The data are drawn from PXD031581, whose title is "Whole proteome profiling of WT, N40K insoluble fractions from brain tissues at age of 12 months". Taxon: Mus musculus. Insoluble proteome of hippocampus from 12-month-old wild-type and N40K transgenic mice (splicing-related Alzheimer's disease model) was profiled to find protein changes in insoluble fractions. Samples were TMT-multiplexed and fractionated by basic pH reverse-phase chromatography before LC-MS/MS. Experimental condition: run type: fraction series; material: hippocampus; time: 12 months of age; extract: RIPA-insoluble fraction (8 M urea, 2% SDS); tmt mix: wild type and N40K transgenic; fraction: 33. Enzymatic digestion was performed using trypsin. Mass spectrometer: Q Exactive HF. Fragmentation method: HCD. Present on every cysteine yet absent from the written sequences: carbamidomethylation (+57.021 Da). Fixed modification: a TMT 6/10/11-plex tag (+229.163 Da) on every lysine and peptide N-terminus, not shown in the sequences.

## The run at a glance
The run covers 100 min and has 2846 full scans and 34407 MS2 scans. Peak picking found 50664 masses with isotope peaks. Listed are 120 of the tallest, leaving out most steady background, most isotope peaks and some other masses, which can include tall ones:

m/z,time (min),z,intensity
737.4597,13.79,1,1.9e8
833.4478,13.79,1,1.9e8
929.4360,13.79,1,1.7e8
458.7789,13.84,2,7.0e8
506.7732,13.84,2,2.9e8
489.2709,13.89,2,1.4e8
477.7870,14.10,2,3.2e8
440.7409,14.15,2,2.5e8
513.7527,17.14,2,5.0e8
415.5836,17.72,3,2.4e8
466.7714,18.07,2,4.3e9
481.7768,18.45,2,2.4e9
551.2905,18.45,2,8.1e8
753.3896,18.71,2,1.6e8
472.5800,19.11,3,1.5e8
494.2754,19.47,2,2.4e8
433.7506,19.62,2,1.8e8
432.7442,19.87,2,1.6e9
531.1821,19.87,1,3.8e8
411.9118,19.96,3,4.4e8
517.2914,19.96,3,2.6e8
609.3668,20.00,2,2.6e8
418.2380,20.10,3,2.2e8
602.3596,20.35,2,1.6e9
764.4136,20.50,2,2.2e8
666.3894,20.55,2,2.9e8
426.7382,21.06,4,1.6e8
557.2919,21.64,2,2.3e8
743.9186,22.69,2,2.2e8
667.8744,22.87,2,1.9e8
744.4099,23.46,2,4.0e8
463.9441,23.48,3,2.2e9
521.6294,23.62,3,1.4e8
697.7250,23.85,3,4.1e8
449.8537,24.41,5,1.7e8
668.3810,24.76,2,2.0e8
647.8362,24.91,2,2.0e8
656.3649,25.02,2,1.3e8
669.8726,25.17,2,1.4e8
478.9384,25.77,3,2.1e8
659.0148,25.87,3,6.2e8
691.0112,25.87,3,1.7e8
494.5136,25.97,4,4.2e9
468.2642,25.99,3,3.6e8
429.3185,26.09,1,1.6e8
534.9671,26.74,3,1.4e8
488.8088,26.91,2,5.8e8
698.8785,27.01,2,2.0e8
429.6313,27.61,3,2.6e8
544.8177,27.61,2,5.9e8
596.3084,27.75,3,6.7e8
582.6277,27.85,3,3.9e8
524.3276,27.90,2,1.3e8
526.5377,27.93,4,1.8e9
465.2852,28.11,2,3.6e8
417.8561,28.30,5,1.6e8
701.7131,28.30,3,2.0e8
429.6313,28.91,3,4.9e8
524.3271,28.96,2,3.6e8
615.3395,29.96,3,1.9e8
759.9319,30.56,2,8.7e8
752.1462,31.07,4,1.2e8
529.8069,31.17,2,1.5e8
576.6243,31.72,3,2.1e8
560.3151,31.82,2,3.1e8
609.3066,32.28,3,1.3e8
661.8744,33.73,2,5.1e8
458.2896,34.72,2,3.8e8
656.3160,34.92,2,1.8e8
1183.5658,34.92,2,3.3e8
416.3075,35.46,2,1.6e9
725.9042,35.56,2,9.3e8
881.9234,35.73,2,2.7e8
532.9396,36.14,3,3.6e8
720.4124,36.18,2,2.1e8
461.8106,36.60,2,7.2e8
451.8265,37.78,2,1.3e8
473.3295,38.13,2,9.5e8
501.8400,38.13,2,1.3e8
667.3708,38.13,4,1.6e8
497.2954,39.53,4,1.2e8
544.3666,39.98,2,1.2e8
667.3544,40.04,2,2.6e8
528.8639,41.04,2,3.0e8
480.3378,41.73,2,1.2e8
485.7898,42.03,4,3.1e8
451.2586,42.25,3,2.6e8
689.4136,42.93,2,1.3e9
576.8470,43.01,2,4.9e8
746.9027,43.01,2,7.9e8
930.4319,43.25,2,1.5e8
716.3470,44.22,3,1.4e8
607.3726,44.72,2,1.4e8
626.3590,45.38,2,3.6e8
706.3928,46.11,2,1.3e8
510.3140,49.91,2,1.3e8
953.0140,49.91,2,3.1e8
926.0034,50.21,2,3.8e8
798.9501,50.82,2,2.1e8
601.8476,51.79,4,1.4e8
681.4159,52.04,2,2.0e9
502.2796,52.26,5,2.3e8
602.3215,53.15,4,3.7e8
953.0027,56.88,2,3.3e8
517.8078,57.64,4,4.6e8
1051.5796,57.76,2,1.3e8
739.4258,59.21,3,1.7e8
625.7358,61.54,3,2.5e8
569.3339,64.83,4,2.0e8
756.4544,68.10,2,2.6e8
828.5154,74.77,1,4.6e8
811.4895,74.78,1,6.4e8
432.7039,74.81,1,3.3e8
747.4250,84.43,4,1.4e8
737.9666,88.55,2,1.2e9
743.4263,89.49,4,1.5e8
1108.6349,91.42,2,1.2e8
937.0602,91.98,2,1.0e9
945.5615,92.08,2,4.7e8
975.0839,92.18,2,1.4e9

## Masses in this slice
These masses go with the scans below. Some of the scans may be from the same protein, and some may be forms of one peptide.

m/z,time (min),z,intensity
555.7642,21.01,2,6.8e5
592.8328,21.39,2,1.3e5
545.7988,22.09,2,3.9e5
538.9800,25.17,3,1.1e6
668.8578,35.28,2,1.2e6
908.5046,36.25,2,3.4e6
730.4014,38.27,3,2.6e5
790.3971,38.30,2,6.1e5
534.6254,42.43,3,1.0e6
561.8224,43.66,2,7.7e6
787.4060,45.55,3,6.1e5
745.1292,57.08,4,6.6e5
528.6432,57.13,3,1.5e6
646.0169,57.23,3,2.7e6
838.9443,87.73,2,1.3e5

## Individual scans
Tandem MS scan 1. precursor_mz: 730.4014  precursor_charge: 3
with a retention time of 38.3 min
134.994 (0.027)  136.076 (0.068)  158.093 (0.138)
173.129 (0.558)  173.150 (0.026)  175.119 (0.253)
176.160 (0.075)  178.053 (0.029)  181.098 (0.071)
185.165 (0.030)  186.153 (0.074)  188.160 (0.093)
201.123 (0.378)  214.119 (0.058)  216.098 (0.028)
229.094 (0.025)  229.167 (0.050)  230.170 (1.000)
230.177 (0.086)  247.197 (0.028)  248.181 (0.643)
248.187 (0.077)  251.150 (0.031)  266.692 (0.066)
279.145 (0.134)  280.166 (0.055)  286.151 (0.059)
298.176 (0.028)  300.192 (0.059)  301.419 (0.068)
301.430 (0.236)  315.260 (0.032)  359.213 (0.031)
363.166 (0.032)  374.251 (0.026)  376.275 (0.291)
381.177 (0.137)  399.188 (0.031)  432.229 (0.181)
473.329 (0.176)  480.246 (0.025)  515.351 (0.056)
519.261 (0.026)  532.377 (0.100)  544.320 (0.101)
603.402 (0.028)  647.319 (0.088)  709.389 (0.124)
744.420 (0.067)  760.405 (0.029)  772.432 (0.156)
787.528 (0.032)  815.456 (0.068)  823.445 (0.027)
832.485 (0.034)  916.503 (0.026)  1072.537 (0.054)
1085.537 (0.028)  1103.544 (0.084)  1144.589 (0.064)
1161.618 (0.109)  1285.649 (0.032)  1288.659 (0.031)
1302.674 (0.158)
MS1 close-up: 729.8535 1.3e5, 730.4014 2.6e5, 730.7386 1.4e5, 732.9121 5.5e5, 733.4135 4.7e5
Candidate peptides: {"SDSQLKNADVELQQR": "near certain, 99%"}
Annotation:
158.093	y1-NH3
175.119	y1
230.170	intact tag
286.151	y2-NH3
432.229	b2
519.261	b3
544.320	y4
647.319	b4
709.389	b9^2
760.405	b5
772.432	y6
823.445	b11^2
1072.537	y9

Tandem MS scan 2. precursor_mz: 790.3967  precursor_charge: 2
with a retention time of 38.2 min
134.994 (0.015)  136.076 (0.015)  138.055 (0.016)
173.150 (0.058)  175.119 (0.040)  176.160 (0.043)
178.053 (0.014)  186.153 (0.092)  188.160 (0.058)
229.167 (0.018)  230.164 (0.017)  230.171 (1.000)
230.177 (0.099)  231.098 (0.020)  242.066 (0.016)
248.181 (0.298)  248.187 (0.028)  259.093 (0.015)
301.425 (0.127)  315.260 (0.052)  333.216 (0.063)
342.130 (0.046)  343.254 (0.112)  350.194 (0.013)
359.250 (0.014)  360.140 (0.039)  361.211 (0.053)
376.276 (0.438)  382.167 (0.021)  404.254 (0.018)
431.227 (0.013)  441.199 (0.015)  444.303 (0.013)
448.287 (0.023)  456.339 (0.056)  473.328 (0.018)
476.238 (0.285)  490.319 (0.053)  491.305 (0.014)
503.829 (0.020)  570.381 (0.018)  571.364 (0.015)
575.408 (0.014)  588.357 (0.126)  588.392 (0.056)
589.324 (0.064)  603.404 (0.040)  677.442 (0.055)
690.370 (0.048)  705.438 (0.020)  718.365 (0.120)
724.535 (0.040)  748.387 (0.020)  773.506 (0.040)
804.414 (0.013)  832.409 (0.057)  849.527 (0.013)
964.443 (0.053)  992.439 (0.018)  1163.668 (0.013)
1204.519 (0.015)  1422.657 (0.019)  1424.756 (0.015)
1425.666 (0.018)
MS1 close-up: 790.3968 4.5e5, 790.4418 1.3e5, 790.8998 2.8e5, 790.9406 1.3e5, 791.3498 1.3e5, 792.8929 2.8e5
Candidate peptides: {"MDLENCPDK": "near certain, 99%"}
Annotation:
230.171	intact tag
333.216	a1
359.250	y1-NH3
361.211	b1
376.276	y1
476.238	b2
491.305	y2
588.357	y3
589.324	b3
690.370	a4
718.365	b4
748.387	y4
804.414	a5
832.409	b5
964.443	a6
992.439	b6
1204.519	b8

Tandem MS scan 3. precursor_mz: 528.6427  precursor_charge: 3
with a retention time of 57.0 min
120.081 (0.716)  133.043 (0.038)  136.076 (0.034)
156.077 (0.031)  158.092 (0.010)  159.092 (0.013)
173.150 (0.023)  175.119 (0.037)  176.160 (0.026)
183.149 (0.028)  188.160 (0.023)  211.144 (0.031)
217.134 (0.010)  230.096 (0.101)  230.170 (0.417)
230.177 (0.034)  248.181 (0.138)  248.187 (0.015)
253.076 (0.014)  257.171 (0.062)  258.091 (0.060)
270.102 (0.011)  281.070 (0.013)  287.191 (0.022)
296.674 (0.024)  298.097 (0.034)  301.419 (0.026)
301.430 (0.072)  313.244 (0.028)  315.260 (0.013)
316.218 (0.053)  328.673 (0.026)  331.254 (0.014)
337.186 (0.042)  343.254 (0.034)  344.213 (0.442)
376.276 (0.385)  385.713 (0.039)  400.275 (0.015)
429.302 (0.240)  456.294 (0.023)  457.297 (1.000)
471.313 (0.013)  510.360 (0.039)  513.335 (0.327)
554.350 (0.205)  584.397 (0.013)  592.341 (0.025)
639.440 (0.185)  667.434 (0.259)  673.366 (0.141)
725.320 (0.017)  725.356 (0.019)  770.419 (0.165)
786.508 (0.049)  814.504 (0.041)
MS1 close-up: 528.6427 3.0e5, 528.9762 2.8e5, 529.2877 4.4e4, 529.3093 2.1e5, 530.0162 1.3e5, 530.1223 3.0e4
Candidate peptides: {"NLPIFPCHK": "near certain, 99%"}
Annotation:
120.081	immonium F
133.043	immonium C(cam)
183.149	LP-CO internal
211.144	LP internal
230.096	PC-CO internal
230.170	intact tag
257.171	y2^2
258.091	PC internal
270.102	CH-CO internal
298.097	CH internal
316.218	a1
328.673	y3-NH3^2
337.186	y3^2
344.213	b1
376.276	y1
385.713	y4^2
429.302	a2
457.297	b2
513.335	y2
554.350	b3
639.440	a4
667.434	b4
673.366	y3
770.419	y4
786.508	a5
814.504	b5

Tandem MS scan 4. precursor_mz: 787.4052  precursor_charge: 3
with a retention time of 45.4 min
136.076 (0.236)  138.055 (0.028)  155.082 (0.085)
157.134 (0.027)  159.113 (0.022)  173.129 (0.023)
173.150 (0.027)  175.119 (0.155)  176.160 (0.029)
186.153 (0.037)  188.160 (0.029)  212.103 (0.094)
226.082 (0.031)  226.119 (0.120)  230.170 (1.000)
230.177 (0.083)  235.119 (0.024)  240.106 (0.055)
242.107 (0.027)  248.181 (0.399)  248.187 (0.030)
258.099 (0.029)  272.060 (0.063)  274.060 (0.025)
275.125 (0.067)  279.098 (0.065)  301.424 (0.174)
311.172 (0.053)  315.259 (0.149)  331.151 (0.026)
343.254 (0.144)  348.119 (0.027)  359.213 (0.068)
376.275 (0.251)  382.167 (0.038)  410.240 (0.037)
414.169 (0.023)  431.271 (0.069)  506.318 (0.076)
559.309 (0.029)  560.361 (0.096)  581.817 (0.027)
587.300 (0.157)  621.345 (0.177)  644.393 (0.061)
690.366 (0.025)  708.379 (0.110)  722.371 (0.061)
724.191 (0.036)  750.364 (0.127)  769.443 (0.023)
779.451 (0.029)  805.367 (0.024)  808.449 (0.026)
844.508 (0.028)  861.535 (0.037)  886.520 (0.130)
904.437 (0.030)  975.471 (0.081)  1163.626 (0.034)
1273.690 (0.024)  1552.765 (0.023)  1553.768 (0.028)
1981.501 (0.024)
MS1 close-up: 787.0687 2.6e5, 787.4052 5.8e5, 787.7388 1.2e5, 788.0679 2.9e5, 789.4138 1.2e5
Candidate peptides: {"LYDSVSSTDGEDSLERK picked at isotope +1": "near certain, 99%"}
Annotation:
136.076	immonium Y
230.170	intact tag
315.259	a1
343.254	b1
376.275	y1
431.271	y5^2
506.318	b2
581.817	y8^2
621.345	b3
644.393	y3-NH3
690.366	b4-H2O
708.379	b4
844.508	y5-NH3
861.535	y5
1552.765	y12
1553.768	y12+i

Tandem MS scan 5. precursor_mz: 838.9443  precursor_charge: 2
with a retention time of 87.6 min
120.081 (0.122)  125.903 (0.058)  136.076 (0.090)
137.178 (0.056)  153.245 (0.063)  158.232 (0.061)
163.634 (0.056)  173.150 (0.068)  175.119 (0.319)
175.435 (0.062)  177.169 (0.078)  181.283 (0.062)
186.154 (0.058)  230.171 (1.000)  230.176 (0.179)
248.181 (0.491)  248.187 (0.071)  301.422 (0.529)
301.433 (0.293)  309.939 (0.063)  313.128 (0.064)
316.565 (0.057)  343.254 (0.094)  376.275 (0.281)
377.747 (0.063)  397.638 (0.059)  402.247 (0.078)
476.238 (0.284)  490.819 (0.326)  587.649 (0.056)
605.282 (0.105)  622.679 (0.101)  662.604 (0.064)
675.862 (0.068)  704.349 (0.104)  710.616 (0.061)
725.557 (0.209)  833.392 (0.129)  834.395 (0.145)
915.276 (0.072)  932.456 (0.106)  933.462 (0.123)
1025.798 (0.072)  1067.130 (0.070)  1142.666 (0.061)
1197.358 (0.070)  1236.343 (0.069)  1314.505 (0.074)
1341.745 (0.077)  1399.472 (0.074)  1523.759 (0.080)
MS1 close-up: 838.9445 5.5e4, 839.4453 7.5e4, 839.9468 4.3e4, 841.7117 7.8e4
Candidate peptides: {"MDEVEVLTENLR": "near certain, 99%"}
Annotation:
175.119	y1
230.171	intact tag
402.247	y3
476.238	b2
605.282	b3
704.349	b4
833.392	b5
932.456	b6
933.462	b6+i

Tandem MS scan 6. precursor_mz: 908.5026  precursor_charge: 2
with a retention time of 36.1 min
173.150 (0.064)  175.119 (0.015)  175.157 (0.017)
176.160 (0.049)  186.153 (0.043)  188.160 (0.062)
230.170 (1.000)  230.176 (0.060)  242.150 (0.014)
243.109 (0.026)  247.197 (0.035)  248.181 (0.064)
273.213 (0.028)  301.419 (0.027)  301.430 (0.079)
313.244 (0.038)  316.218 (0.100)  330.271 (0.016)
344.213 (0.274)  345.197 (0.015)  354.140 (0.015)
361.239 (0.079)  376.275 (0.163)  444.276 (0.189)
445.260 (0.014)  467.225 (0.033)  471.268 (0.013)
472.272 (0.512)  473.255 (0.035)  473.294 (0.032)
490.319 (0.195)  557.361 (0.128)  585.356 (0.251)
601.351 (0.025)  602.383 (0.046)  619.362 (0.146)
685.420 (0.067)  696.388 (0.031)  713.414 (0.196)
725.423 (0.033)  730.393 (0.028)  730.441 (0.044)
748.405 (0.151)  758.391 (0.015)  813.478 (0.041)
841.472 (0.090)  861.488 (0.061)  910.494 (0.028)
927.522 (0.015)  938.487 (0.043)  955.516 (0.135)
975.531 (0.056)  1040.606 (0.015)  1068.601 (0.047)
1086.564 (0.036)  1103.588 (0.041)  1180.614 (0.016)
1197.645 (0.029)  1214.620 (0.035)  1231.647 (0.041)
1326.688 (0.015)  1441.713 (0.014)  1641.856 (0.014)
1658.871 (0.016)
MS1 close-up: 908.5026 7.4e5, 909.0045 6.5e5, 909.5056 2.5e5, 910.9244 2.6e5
Candidate peptides: {"NQLQQNIEENK": "near certain, 99%"}
Annotation:
230.170	intact tag
242.150	QL internal
243.109	QN internal
316.218	a1
344.213	b1
376.275	y1
444.276	a2
472.272	b2
473.294	y2-NH3
490.319	y2
557.361	a3
585.356	b3
601.351	y3-H2O
619.362	y3
685.420	a4
696.388	b4-NH3
713.414	b4
730.393	y4-H2O
748.405	y4
813.478	a5
841.472	b5
861.488	y5
927.522	a6
938.487	b6-NH3
955.516	b6
975.531	y6
1040.606	a7
1068.601	b7
1086.564	y7-NH3
1103.588	y7
1180.614	b8-NH3
1197.645	b8
1214.620	y8-NH3
1231.647	y8
1326.688	b9

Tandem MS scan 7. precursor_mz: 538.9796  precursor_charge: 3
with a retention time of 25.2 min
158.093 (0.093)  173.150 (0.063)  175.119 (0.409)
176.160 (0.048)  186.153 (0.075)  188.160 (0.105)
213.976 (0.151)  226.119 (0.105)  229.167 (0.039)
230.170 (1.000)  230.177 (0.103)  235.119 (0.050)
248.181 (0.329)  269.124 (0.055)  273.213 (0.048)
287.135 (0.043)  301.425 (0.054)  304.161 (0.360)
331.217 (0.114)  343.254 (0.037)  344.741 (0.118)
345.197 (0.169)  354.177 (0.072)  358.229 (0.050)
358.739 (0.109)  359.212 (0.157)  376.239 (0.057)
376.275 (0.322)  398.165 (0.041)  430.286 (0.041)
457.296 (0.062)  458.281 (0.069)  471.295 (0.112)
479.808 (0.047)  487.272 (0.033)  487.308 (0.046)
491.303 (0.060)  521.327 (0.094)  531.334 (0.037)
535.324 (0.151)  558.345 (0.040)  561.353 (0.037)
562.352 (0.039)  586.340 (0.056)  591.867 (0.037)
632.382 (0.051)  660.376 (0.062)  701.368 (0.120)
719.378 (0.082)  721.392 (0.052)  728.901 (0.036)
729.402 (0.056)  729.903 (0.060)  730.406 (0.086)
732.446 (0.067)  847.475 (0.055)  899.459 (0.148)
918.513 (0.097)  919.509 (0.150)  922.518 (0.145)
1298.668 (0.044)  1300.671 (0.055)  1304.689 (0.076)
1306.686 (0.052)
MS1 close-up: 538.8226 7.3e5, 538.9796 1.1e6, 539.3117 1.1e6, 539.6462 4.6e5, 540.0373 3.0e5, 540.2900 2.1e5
Candidate peptides: {"EKPQQLEER": "near certain, 99%"}
Annotation:
158.093	y1-NH3
175.119	y1
230.170	intact tag
287.135	y2-NH3
304.161	y2
331.217	a1
354.177	PQQ internal
358.739	b2^2
359.212	b1
471.295	b4^2
535.324	b5^2
591.867	b6^2
899.459	y7

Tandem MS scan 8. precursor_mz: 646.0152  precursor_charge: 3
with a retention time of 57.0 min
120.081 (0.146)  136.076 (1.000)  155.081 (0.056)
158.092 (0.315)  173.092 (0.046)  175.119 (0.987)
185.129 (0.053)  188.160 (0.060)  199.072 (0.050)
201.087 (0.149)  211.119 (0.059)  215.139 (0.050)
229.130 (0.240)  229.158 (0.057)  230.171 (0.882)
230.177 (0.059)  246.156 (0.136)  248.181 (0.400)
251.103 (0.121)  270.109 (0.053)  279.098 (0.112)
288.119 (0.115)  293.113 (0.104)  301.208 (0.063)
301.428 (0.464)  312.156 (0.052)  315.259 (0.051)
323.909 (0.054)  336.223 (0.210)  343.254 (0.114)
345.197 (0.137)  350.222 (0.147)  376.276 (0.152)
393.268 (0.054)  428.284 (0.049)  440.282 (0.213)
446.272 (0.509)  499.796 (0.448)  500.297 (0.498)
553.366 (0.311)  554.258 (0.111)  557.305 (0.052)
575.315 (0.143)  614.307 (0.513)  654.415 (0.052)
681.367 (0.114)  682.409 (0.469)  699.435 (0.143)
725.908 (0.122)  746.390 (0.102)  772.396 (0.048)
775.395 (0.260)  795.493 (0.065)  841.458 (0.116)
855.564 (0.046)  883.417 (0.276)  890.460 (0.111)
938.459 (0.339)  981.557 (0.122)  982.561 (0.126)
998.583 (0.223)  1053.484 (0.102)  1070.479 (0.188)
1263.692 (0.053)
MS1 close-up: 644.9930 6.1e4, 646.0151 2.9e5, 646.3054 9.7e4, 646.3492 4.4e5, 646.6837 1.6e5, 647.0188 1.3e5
Candidate peptides: {"ARLELADYEAESLAR": "near certain, 99%"}
Annotation:
136.076	immonium Y
158.092	y1-NH3
173.092	EA-CO internal
175.119	y1
185.129	LA internal
201.087	EA internal
229.130	y2-NH3
229.158	b2^2
230.171	intact tag
246.156	y2
251.103	DY-CO internal
270.109	AES-H2O internal
279.098	DY internal
288.119	AES internal
293.113	YE internal
301.208	b1
350.222	b4^2
440.282	b2-NH3
446.272	y4
499.796	b7^2
500.297	b7^2+i
553.366	b3-NH3
557.305	y5-H2O
575.315	y5
681.367	b10^2
682.409	b4-NH3
699.435	b4
775.395	y7
795.493	b5-NH3
938.459	y8
981.557	b7-NH3
982.561	b7-NH3+i
998.583	b7
1053.484	y9

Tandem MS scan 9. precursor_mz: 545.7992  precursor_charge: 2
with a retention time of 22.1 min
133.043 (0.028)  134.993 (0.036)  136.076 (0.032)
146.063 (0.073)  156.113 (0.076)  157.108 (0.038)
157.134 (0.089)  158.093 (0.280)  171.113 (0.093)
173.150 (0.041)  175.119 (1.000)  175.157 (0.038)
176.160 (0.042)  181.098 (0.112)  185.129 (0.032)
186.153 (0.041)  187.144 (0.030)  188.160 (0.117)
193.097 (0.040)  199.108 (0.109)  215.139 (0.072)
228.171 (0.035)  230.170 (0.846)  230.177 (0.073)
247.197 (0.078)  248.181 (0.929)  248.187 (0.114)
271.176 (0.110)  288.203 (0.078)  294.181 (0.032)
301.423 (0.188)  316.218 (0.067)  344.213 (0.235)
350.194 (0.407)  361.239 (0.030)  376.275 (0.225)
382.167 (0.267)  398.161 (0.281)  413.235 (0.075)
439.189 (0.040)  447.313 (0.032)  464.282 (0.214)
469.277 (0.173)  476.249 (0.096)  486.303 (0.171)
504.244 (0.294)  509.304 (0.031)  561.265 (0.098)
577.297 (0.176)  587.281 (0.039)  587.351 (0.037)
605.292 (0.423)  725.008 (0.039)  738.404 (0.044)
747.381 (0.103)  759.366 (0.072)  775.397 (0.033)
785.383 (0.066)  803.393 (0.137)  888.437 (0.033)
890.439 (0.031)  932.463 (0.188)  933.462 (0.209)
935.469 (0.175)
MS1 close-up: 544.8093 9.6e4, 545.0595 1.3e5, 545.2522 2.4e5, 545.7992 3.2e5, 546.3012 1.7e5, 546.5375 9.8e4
Candidate peptides: {"NCTPTLR": "near certain, 98%"}
Annotation:
133.043	immonium C(cam)
157.108	y1-H2O
158.093	y1-NH3
175.119	y1
230.170	intact tag
271.176	y2-NH3
288.203	y2
294.181	y5^2
316.218	a1
344.213	b1
469.277	y4-NH3
476.249	a2
486.303	y4
504.244	b2
577.297	a3
587.281	b3-H2O
587.351	y5
605.292	b3
747.381	y6
775.397	a5
785.383	b5-H2O
803.393	b5

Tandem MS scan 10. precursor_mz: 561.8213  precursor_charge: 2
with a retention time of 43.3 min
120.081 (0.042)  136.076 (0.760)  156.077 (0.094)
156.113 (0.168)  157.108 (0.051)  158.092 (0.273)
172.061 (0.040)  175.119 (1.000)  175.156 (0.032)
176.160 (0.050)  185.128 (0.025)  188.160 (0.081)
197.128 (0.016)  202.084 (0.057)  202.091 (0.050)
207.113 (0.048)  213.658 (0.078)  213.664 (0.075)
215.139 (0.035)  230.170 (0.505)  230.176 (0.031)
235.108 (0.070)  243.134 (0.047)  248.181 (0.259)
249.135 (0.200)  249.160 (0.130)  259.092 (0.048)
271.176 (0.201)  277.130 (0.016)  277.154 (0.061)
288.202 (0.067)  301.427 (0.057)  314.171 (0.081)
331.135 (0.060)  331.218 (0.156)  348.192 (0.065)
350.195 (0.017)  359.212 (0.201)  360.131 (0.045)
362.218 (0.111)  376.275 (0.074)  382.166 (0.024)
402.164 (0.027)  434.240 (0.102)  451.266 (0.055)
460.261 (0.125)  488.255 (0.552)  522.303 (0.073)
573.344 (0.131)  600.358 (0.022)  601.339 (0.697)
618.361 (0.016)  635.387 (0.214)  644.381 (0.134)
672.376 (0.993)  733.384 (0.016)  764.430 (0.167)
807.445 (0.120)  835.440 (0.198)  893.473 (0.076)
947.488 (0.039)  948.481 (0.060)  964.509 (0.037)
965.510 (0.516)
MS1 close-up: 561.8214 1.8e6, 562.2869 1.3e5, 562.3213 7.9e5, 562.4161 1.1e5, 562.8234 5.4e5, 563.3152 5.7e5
Candidate peptides: {"EELAYLR": "near certain, 99%"}
Annotation:
136.076	immonium Y
157.108	y1-H2O
158.092	y1-NH3
175.119	y1
185.128	LA internal
207.113	AY-CO internal
215.139	EL-CO internal
230.170	intact tag
235.108	AY internal
243.134	EL internal
249.160	YL-CO internal
271.176	y2-NH3
277.154	YL internal
288.202	y2
314.171	ELA internal
331.218	a1
348.192	LAY internal
359.212	b1
434.240	y3-NH3
451.266	y3
460.261	a2
488.255	b2
522.303	y4
573.344	a3
601.339	b3
618.361	y5-NH3
635.387	y5
644.381	a4
672.376	b4
764.430	y6
807.445	a5
835.440	b5

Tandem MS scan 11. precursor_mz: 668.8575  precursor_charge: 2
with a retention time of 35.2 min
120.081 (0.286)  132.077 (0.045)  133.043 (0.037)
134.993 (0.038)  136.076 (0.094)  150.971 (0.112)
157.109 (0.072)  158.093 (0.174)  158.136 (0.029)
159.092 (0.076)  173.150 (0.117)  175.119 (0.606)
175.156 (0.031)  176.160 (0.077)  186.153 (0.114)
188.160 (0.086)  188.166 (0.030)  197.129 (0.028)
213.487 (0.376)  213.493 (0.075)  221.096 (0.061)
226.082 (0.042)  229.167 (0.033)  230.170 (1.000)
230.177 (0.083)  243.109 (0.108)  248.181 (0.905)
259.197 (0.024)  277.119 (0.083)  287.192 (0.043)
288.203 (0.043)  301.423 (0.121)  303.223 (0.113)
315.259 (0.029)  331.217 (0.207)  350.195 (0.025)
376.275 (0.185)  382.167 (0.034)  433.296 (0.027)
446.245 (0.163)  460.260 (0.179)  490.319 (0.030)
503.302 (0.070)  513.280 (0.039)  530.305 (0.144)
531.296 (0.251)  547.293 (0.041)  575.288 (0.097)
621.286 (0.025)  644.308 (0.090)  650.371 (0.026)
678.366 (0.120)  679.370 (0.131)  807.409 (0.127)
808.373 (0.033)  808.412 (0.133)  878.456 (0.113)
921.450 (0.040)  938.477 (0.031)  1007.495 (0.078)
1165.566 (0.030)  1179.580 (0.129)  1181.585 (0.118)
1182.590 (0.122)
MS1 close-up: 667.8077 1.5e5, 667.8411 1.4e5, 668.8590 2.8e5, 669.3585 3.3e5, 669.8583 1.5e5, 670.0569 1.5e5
Candidate peptides: {"TEAFENQIR": "near certain, 99%"}
Annotation:
120.081	immonium F
157.109	y1-H2O
158.093	y1-NH3
175.119	y1
230.170	intact tag
288.203	y2
303.223	a1
331.217	b1
460.260	b2
503.302	a3
530.305	y4
531.296	b3
650.371	a4
678.366	b4
807.409	b5
808.412	b5+i
921.450	b6

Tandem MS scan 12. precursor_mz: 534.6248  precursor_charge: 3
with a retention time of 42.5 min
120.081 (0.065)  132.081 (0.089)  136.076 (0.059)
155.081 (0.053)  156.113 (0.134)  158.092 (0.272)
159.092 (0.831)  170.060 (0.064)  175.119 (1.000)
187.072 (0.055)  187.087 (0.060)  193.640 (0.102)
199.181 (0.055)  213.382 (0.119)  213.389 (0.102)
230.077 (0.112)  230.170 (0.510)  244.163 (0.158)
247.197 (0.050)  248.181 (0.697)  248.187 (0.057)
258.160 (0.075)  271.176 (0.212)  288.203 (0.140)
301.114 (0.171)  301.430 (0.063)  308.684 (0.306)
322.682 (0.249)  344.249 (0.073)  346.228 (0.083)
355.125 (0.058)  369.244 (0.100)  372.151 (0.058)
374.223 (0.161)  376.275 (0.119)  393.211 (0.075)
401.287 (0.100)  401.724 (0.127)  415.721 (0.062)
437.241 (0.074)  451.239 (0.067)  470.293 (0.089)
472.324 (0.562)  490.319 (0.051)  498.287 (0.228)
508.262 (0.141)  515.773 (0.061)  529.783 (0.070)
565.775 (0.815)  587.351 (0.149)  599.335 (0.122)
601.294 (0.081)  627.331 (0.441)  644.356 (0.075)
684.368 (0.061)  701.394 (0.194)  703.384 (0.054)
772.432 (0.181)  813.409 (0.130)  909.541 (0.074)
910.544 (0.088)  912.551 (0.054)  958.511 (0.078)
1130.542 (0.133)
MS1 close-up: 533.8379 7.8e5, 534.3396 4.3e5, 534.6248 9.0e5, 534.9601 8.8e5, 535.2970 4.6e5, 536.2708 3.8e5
Candidate peptides: {"REEWANDALLR": "near certain, 99%"}
Annotation:
158.092	y1-NH3
159.092	immonium W
175.119	y1
187.072	DA internal
193.640	b1^2
230.077	ND internal
230.170	intact tag
258.160	b2^2
271.176	y2-NH3
288.203	y2
301.114	AND internal
322.682	b3^2
372.151	ANDA internal
401.287	y3
415.721	b4^2
451.239	b5^2
472.324	y4
498.287	b2-NH3
508.262	b6^2
565.775	b7^2
587.351	y5
601.294	b8^2
627.331	b3-NH3
644.356	b3
684.368	y6-NH3
701.394	y6
772.432	y7
813.409	b4-NH3
958.511	y8
1130.542	b7

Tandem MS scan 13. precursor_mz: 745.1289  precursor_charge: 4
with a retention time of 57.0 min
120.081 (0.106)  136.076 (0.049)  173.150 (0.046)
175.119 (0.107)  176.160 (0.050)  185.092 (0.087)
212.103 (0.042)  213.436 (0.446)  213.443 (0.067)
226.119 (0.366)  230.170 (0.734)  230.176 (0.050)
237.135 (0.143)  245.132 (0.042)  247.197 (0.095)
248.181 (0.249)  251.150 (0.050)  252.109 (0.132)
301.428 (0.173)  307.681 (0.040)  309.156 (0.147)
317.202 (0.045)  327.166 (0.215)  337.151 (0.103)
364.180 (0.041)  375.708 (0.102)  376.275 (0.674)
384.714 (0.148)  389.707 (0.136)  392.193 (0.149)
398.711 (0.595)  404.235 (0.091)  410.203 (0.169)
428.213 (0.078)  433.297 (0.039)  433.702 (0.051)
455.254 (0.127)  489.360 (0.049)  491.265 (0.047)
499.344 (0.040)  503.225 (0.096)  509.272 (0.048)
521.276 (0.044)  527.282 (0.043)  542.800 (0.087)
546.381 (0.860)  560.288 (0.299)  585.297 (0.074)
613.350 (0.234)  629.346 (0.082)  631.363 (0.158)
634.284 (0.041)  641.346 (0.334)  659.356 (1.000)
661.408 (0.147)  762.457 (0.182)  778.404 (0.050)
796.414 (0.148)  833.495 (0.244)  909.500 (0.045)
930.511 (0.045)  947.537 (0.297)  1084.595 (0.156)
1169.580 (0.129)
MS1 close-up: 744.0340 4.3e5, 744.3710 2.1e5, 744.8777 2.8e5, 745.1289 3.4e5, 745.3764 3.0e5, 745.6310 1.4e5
Candidate peptides: no peptide assigned

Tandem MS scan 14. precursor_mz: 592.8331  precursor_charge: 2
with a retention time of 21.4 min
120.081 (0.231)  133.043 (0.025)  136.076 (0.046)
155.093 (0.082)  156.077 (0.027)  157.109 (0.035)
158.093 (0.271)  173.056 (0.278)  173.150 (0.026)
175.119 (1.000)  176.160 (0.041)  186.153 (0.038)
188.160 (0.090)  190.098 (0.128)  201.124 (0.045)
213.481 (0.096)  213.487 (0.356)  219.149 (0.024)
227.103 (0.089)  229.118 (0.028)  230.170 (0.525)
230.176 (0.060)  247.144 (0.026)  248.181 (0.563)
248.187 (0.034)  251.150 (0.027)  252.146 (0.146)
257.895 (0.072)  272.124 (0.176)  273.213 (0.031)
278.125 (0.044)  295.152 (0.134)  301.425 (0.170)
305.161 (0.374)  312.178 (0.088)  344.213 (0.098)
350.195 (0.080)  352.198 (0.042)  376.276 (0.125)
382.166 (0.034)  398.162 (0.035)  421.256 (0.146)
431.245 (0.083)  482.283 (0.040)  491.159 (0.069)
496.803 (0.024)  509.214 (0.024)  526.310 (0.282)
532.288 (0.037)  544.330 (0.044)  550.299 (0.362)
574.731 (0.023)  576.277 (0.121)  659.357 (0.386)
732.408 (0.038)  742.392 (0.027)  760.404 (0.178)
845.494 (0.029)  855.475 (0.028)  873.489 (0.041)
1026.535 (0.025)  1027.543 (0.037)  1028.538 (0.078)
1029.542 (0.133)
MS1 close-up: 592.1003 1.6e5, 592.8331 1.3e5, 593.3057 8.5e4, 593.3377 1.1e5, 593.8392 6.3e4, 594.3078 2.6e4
Candidate peptides: {"NSLDTIHR": "near certain, 99%"}
Annotation:
157.109	y1-H2O
158.093	y1-NH3
175.119	y1
230.170	intact tag
295.152	y2-NH3
312.178	y2
344.213	b1
352.198	TIH internal
431.245	b2
526.310	y4
544.330	b3
659.357	b4
732.408	a5
742.392	b5-H2O
760.404	b5
845.494	a6
855.475	b6-H2O
873.489	b6

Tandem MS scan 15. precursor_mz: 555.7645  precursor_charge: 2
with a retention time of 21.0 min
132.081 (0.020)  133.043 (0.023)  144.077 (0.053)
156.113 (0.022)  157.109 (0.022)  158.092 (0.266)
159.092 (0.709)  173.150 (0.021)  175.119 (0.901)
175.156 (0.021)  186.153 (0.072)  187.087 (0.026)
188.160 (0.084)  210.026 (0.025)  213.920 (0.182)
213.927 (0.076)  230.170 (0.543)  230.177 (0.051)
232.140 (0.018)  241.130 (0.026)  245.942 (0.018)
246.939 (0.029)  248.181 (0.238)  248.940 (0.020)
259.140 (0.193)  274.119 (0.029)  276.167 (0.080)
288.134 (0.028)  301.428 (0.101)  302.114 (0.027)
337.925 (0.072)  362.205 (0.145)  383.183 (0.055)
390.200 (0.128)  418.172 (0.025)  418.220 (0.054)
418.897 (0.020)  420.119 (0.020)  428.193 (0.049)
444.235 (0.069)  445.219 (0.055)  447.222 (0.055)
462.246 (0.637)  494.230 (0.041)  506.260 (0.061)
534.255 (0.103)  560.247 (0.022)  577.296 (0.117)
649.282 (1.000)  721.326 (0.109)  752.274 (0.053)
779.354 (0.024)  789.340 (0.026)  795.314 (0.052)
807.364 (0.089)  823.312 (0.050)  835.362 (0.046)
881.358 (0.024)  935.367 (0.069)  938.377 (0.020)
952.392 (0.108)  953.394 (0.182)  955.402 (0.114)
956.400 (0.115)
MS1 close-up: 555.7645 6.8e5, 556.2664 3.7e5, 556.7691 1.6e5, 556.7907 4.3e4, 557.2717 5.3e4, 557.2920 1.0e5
Candidate peptides: {"CGSDWTR": "near certain, 99%"}
Annotation:
133.043	immonium C(cam)
157.109	y1-H2O
158.092	y1-NH3
159.092	immonium W
175.119	y1
230.170	intact tag
259.140	y2-NH3
274.119	DW-CO internal
276.167	y2
288.134	WT internal
302.114	DW internal
362.205	a1
390.200	b1
444.235	y3-H2O
445.219	y3-NH3
447.222	b2
462.246	y3
506.260	a3
534.255	b3
560.247	y4-NH3
649.282	b4
721.326	y6
807.364	a5
835.362	b5

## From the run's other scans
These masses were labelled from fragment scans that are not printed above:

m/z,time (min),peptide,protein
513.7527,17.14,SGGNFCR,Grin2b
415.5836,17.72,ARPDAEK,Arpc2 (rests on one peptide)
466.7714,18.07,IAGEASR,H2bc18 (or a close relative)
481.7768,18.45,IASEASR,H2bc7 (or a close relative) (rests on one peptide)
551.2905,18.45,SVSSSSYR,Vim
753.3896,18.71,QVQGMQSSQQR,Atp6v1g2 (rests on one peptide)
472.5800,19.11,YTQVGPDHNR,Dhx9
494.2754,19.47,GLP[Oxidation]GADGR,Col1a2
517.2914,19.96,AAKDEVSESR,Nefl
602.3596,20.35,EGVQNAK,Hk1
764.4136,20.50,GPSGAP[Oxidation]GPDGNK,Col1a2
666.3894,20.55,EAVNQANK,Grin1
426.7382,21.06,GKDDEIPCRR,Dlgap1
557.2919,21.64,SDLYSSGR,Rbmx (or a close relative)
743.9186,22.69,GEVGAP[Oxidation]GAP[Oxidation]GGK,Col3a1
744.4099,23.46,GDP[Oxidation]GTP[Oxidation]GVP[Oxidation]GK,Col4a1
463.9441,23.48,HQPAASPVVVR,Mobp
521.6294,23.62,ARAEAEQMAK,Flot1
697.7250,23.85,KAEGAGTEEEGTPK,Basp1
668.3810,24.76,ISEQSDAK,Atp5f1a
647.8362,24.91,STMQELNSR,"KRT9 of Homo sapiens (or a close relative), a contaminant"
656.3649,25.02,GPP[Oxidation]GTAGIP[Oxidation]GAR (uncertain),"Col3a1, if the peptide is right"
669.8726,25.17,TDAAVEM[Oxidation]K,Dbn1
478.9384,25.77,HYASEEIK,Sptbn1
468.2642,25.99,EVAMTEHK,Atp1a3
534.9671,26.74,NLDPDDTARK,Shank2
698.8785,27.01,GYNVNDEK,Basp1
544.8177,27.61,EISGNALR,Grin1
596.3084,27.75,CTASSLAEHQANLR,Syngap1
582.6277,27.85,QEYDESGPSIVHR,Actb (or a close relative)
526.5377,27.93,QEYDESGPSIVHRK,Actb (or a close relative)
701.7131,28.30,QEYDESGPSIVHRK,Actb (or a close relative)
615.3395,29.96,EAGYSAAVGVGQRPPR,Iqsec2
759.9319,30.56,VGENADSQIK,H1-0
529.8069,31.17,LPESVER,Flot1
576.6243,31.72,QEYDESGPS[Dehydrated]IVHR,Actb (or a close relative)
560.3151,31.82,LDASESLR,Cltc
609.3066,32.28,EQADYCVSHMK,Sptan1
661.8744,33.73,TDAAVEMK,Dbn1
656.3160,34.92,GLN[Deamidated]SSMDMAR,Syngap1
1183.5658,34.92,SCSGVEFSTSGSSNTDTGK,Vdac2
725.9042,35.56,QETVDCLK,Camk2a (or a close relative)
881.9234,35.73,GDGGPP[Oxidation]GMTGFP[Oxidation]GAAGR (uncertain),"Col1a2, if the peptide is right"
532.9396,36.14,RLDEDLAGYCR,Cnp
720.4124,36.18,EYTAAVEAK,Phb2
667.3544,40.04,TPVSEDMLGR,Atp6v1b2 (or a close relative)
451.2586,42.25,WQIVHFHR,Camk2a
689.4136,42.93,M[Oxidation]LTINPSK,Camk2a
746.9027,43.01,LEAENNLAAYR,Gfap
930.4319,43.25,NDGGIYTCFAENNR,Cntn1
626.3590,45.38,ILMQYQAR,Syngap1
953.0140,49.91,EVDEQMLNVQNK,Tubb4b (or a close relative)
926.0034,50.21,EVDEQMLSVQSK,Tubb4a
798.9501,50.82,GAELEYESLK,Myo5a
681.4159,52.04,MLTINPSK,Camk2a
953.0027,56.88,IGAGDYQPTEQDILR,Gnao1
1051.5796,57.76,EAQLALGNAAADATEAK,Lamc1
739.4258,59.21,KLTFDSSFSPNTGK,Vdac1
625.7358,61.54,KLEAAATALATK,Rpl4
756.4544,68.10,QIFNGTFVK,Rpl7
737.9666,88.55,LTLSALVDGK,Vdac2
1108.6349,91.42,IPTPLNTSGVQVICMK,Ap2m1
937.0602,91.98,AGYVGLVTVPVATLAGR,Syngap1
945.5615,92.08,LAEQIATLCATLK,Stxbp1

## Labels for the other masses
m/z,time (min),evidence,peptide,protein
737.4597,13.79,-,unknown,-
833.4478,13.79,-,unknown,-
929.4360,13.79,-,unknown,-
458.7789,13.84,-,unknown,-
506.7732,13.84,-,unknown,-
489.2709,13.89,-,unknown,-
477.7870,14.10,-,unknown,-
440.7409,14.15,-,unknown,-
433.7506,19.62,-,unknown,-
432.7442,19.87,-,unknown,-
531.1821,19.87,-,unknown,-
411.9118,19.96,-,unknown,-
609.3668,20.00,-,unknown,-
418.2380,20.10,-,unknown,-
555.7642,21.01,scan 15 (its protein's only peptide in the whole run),CGSDWTR,Atg16l1 (rests on one peptide)
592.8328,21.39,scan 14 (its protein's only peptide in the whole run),NSLDTIHR,Cep128 (rests on one peptide)
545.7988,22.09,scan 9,NCTPTLR,Rgs7
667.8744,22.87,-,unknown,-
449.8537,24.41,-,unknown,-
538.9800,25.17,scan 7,EKPQQLEER,Cep164
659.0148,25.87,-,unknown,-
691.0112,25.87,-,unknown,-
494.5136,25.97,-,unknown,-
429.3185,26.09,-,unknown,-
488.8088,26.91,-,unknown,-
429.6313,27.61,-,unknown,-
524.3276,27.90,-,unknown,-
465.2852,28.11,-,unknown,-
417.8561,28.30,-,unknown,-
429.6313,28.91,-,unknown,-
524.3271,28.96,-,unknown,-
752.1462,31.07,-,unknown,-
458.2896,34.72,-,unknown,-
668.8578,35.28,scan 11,TEAFENQIR,Cep164
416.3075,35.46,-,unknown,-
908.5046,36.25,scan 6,NQLQQNIEENK,Ppp1r9a
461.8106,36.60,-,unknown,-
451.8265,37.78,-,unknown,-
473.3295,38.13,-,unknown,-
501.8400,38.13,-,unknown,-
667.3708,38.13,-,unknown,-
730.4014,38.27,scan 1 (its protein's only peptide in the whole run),SDSQLKNADVELQQR,Ap2a2 (rests on one peptide)
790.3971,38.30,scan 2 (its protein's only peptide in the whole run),MDLENCPDK,Limch1 (rests on one peptide)
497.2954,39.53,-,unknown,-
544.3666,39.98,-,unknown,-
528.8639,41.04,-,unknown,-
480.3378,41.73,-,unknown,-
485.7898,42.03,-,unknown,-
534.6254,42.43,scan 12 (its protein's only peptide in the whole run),REEWANDALLR,Art3 (rests on one peptide)
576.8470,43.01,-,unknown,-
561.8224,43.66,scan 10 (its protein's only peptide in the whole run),EELAYLR,Krt42 (or a close relative) (rests on one peptide)
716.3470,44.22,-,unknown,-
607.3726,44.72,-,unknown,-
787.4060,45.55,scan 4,LYDSVSSTDGEDSLERK picked at isotope +1,Ppp1r9a
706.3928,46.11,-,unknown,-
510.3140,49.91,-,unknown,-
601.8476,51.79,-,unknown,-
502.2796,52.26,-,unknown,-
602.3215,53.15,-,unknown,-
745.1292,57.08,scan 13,unknown,-
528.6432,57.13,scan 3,NLPIFPCHK,Rgs7
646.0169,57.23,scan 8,ARLELADYEAESLAR,Rgs7
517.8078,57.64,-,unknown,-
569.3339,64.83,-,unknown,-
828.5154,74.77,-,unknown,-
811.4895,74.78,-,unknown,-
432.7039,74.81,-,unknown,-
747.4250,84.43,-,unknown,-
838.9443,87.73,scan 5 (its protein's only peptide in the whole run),MDEVEVLTENLR,Rbsn (rests on one peptide)
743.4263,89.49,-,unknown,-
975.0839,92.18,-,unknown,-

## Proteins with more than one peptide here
- Scans 3, 8 and 9: 3 peptides of Regulator of G protein signaling 7 (Rgs7, A0A0A6YW36). These scans cover residues 141-155 and 456-471 of its 477 residues.
- Scans 4 and 6: 2 peptides of Neurabin-1 (Ppp1r9a, H3BJD6). These scans cover residues 717-727 and 904-920 of its 1292 residues.
- Scans 7 and 11: 2 peptides of Centrosomal protein of 164 kDa (Cep164, Q5DU05). These scans cover residues 598-606 and 668-676 of its 1446 residues.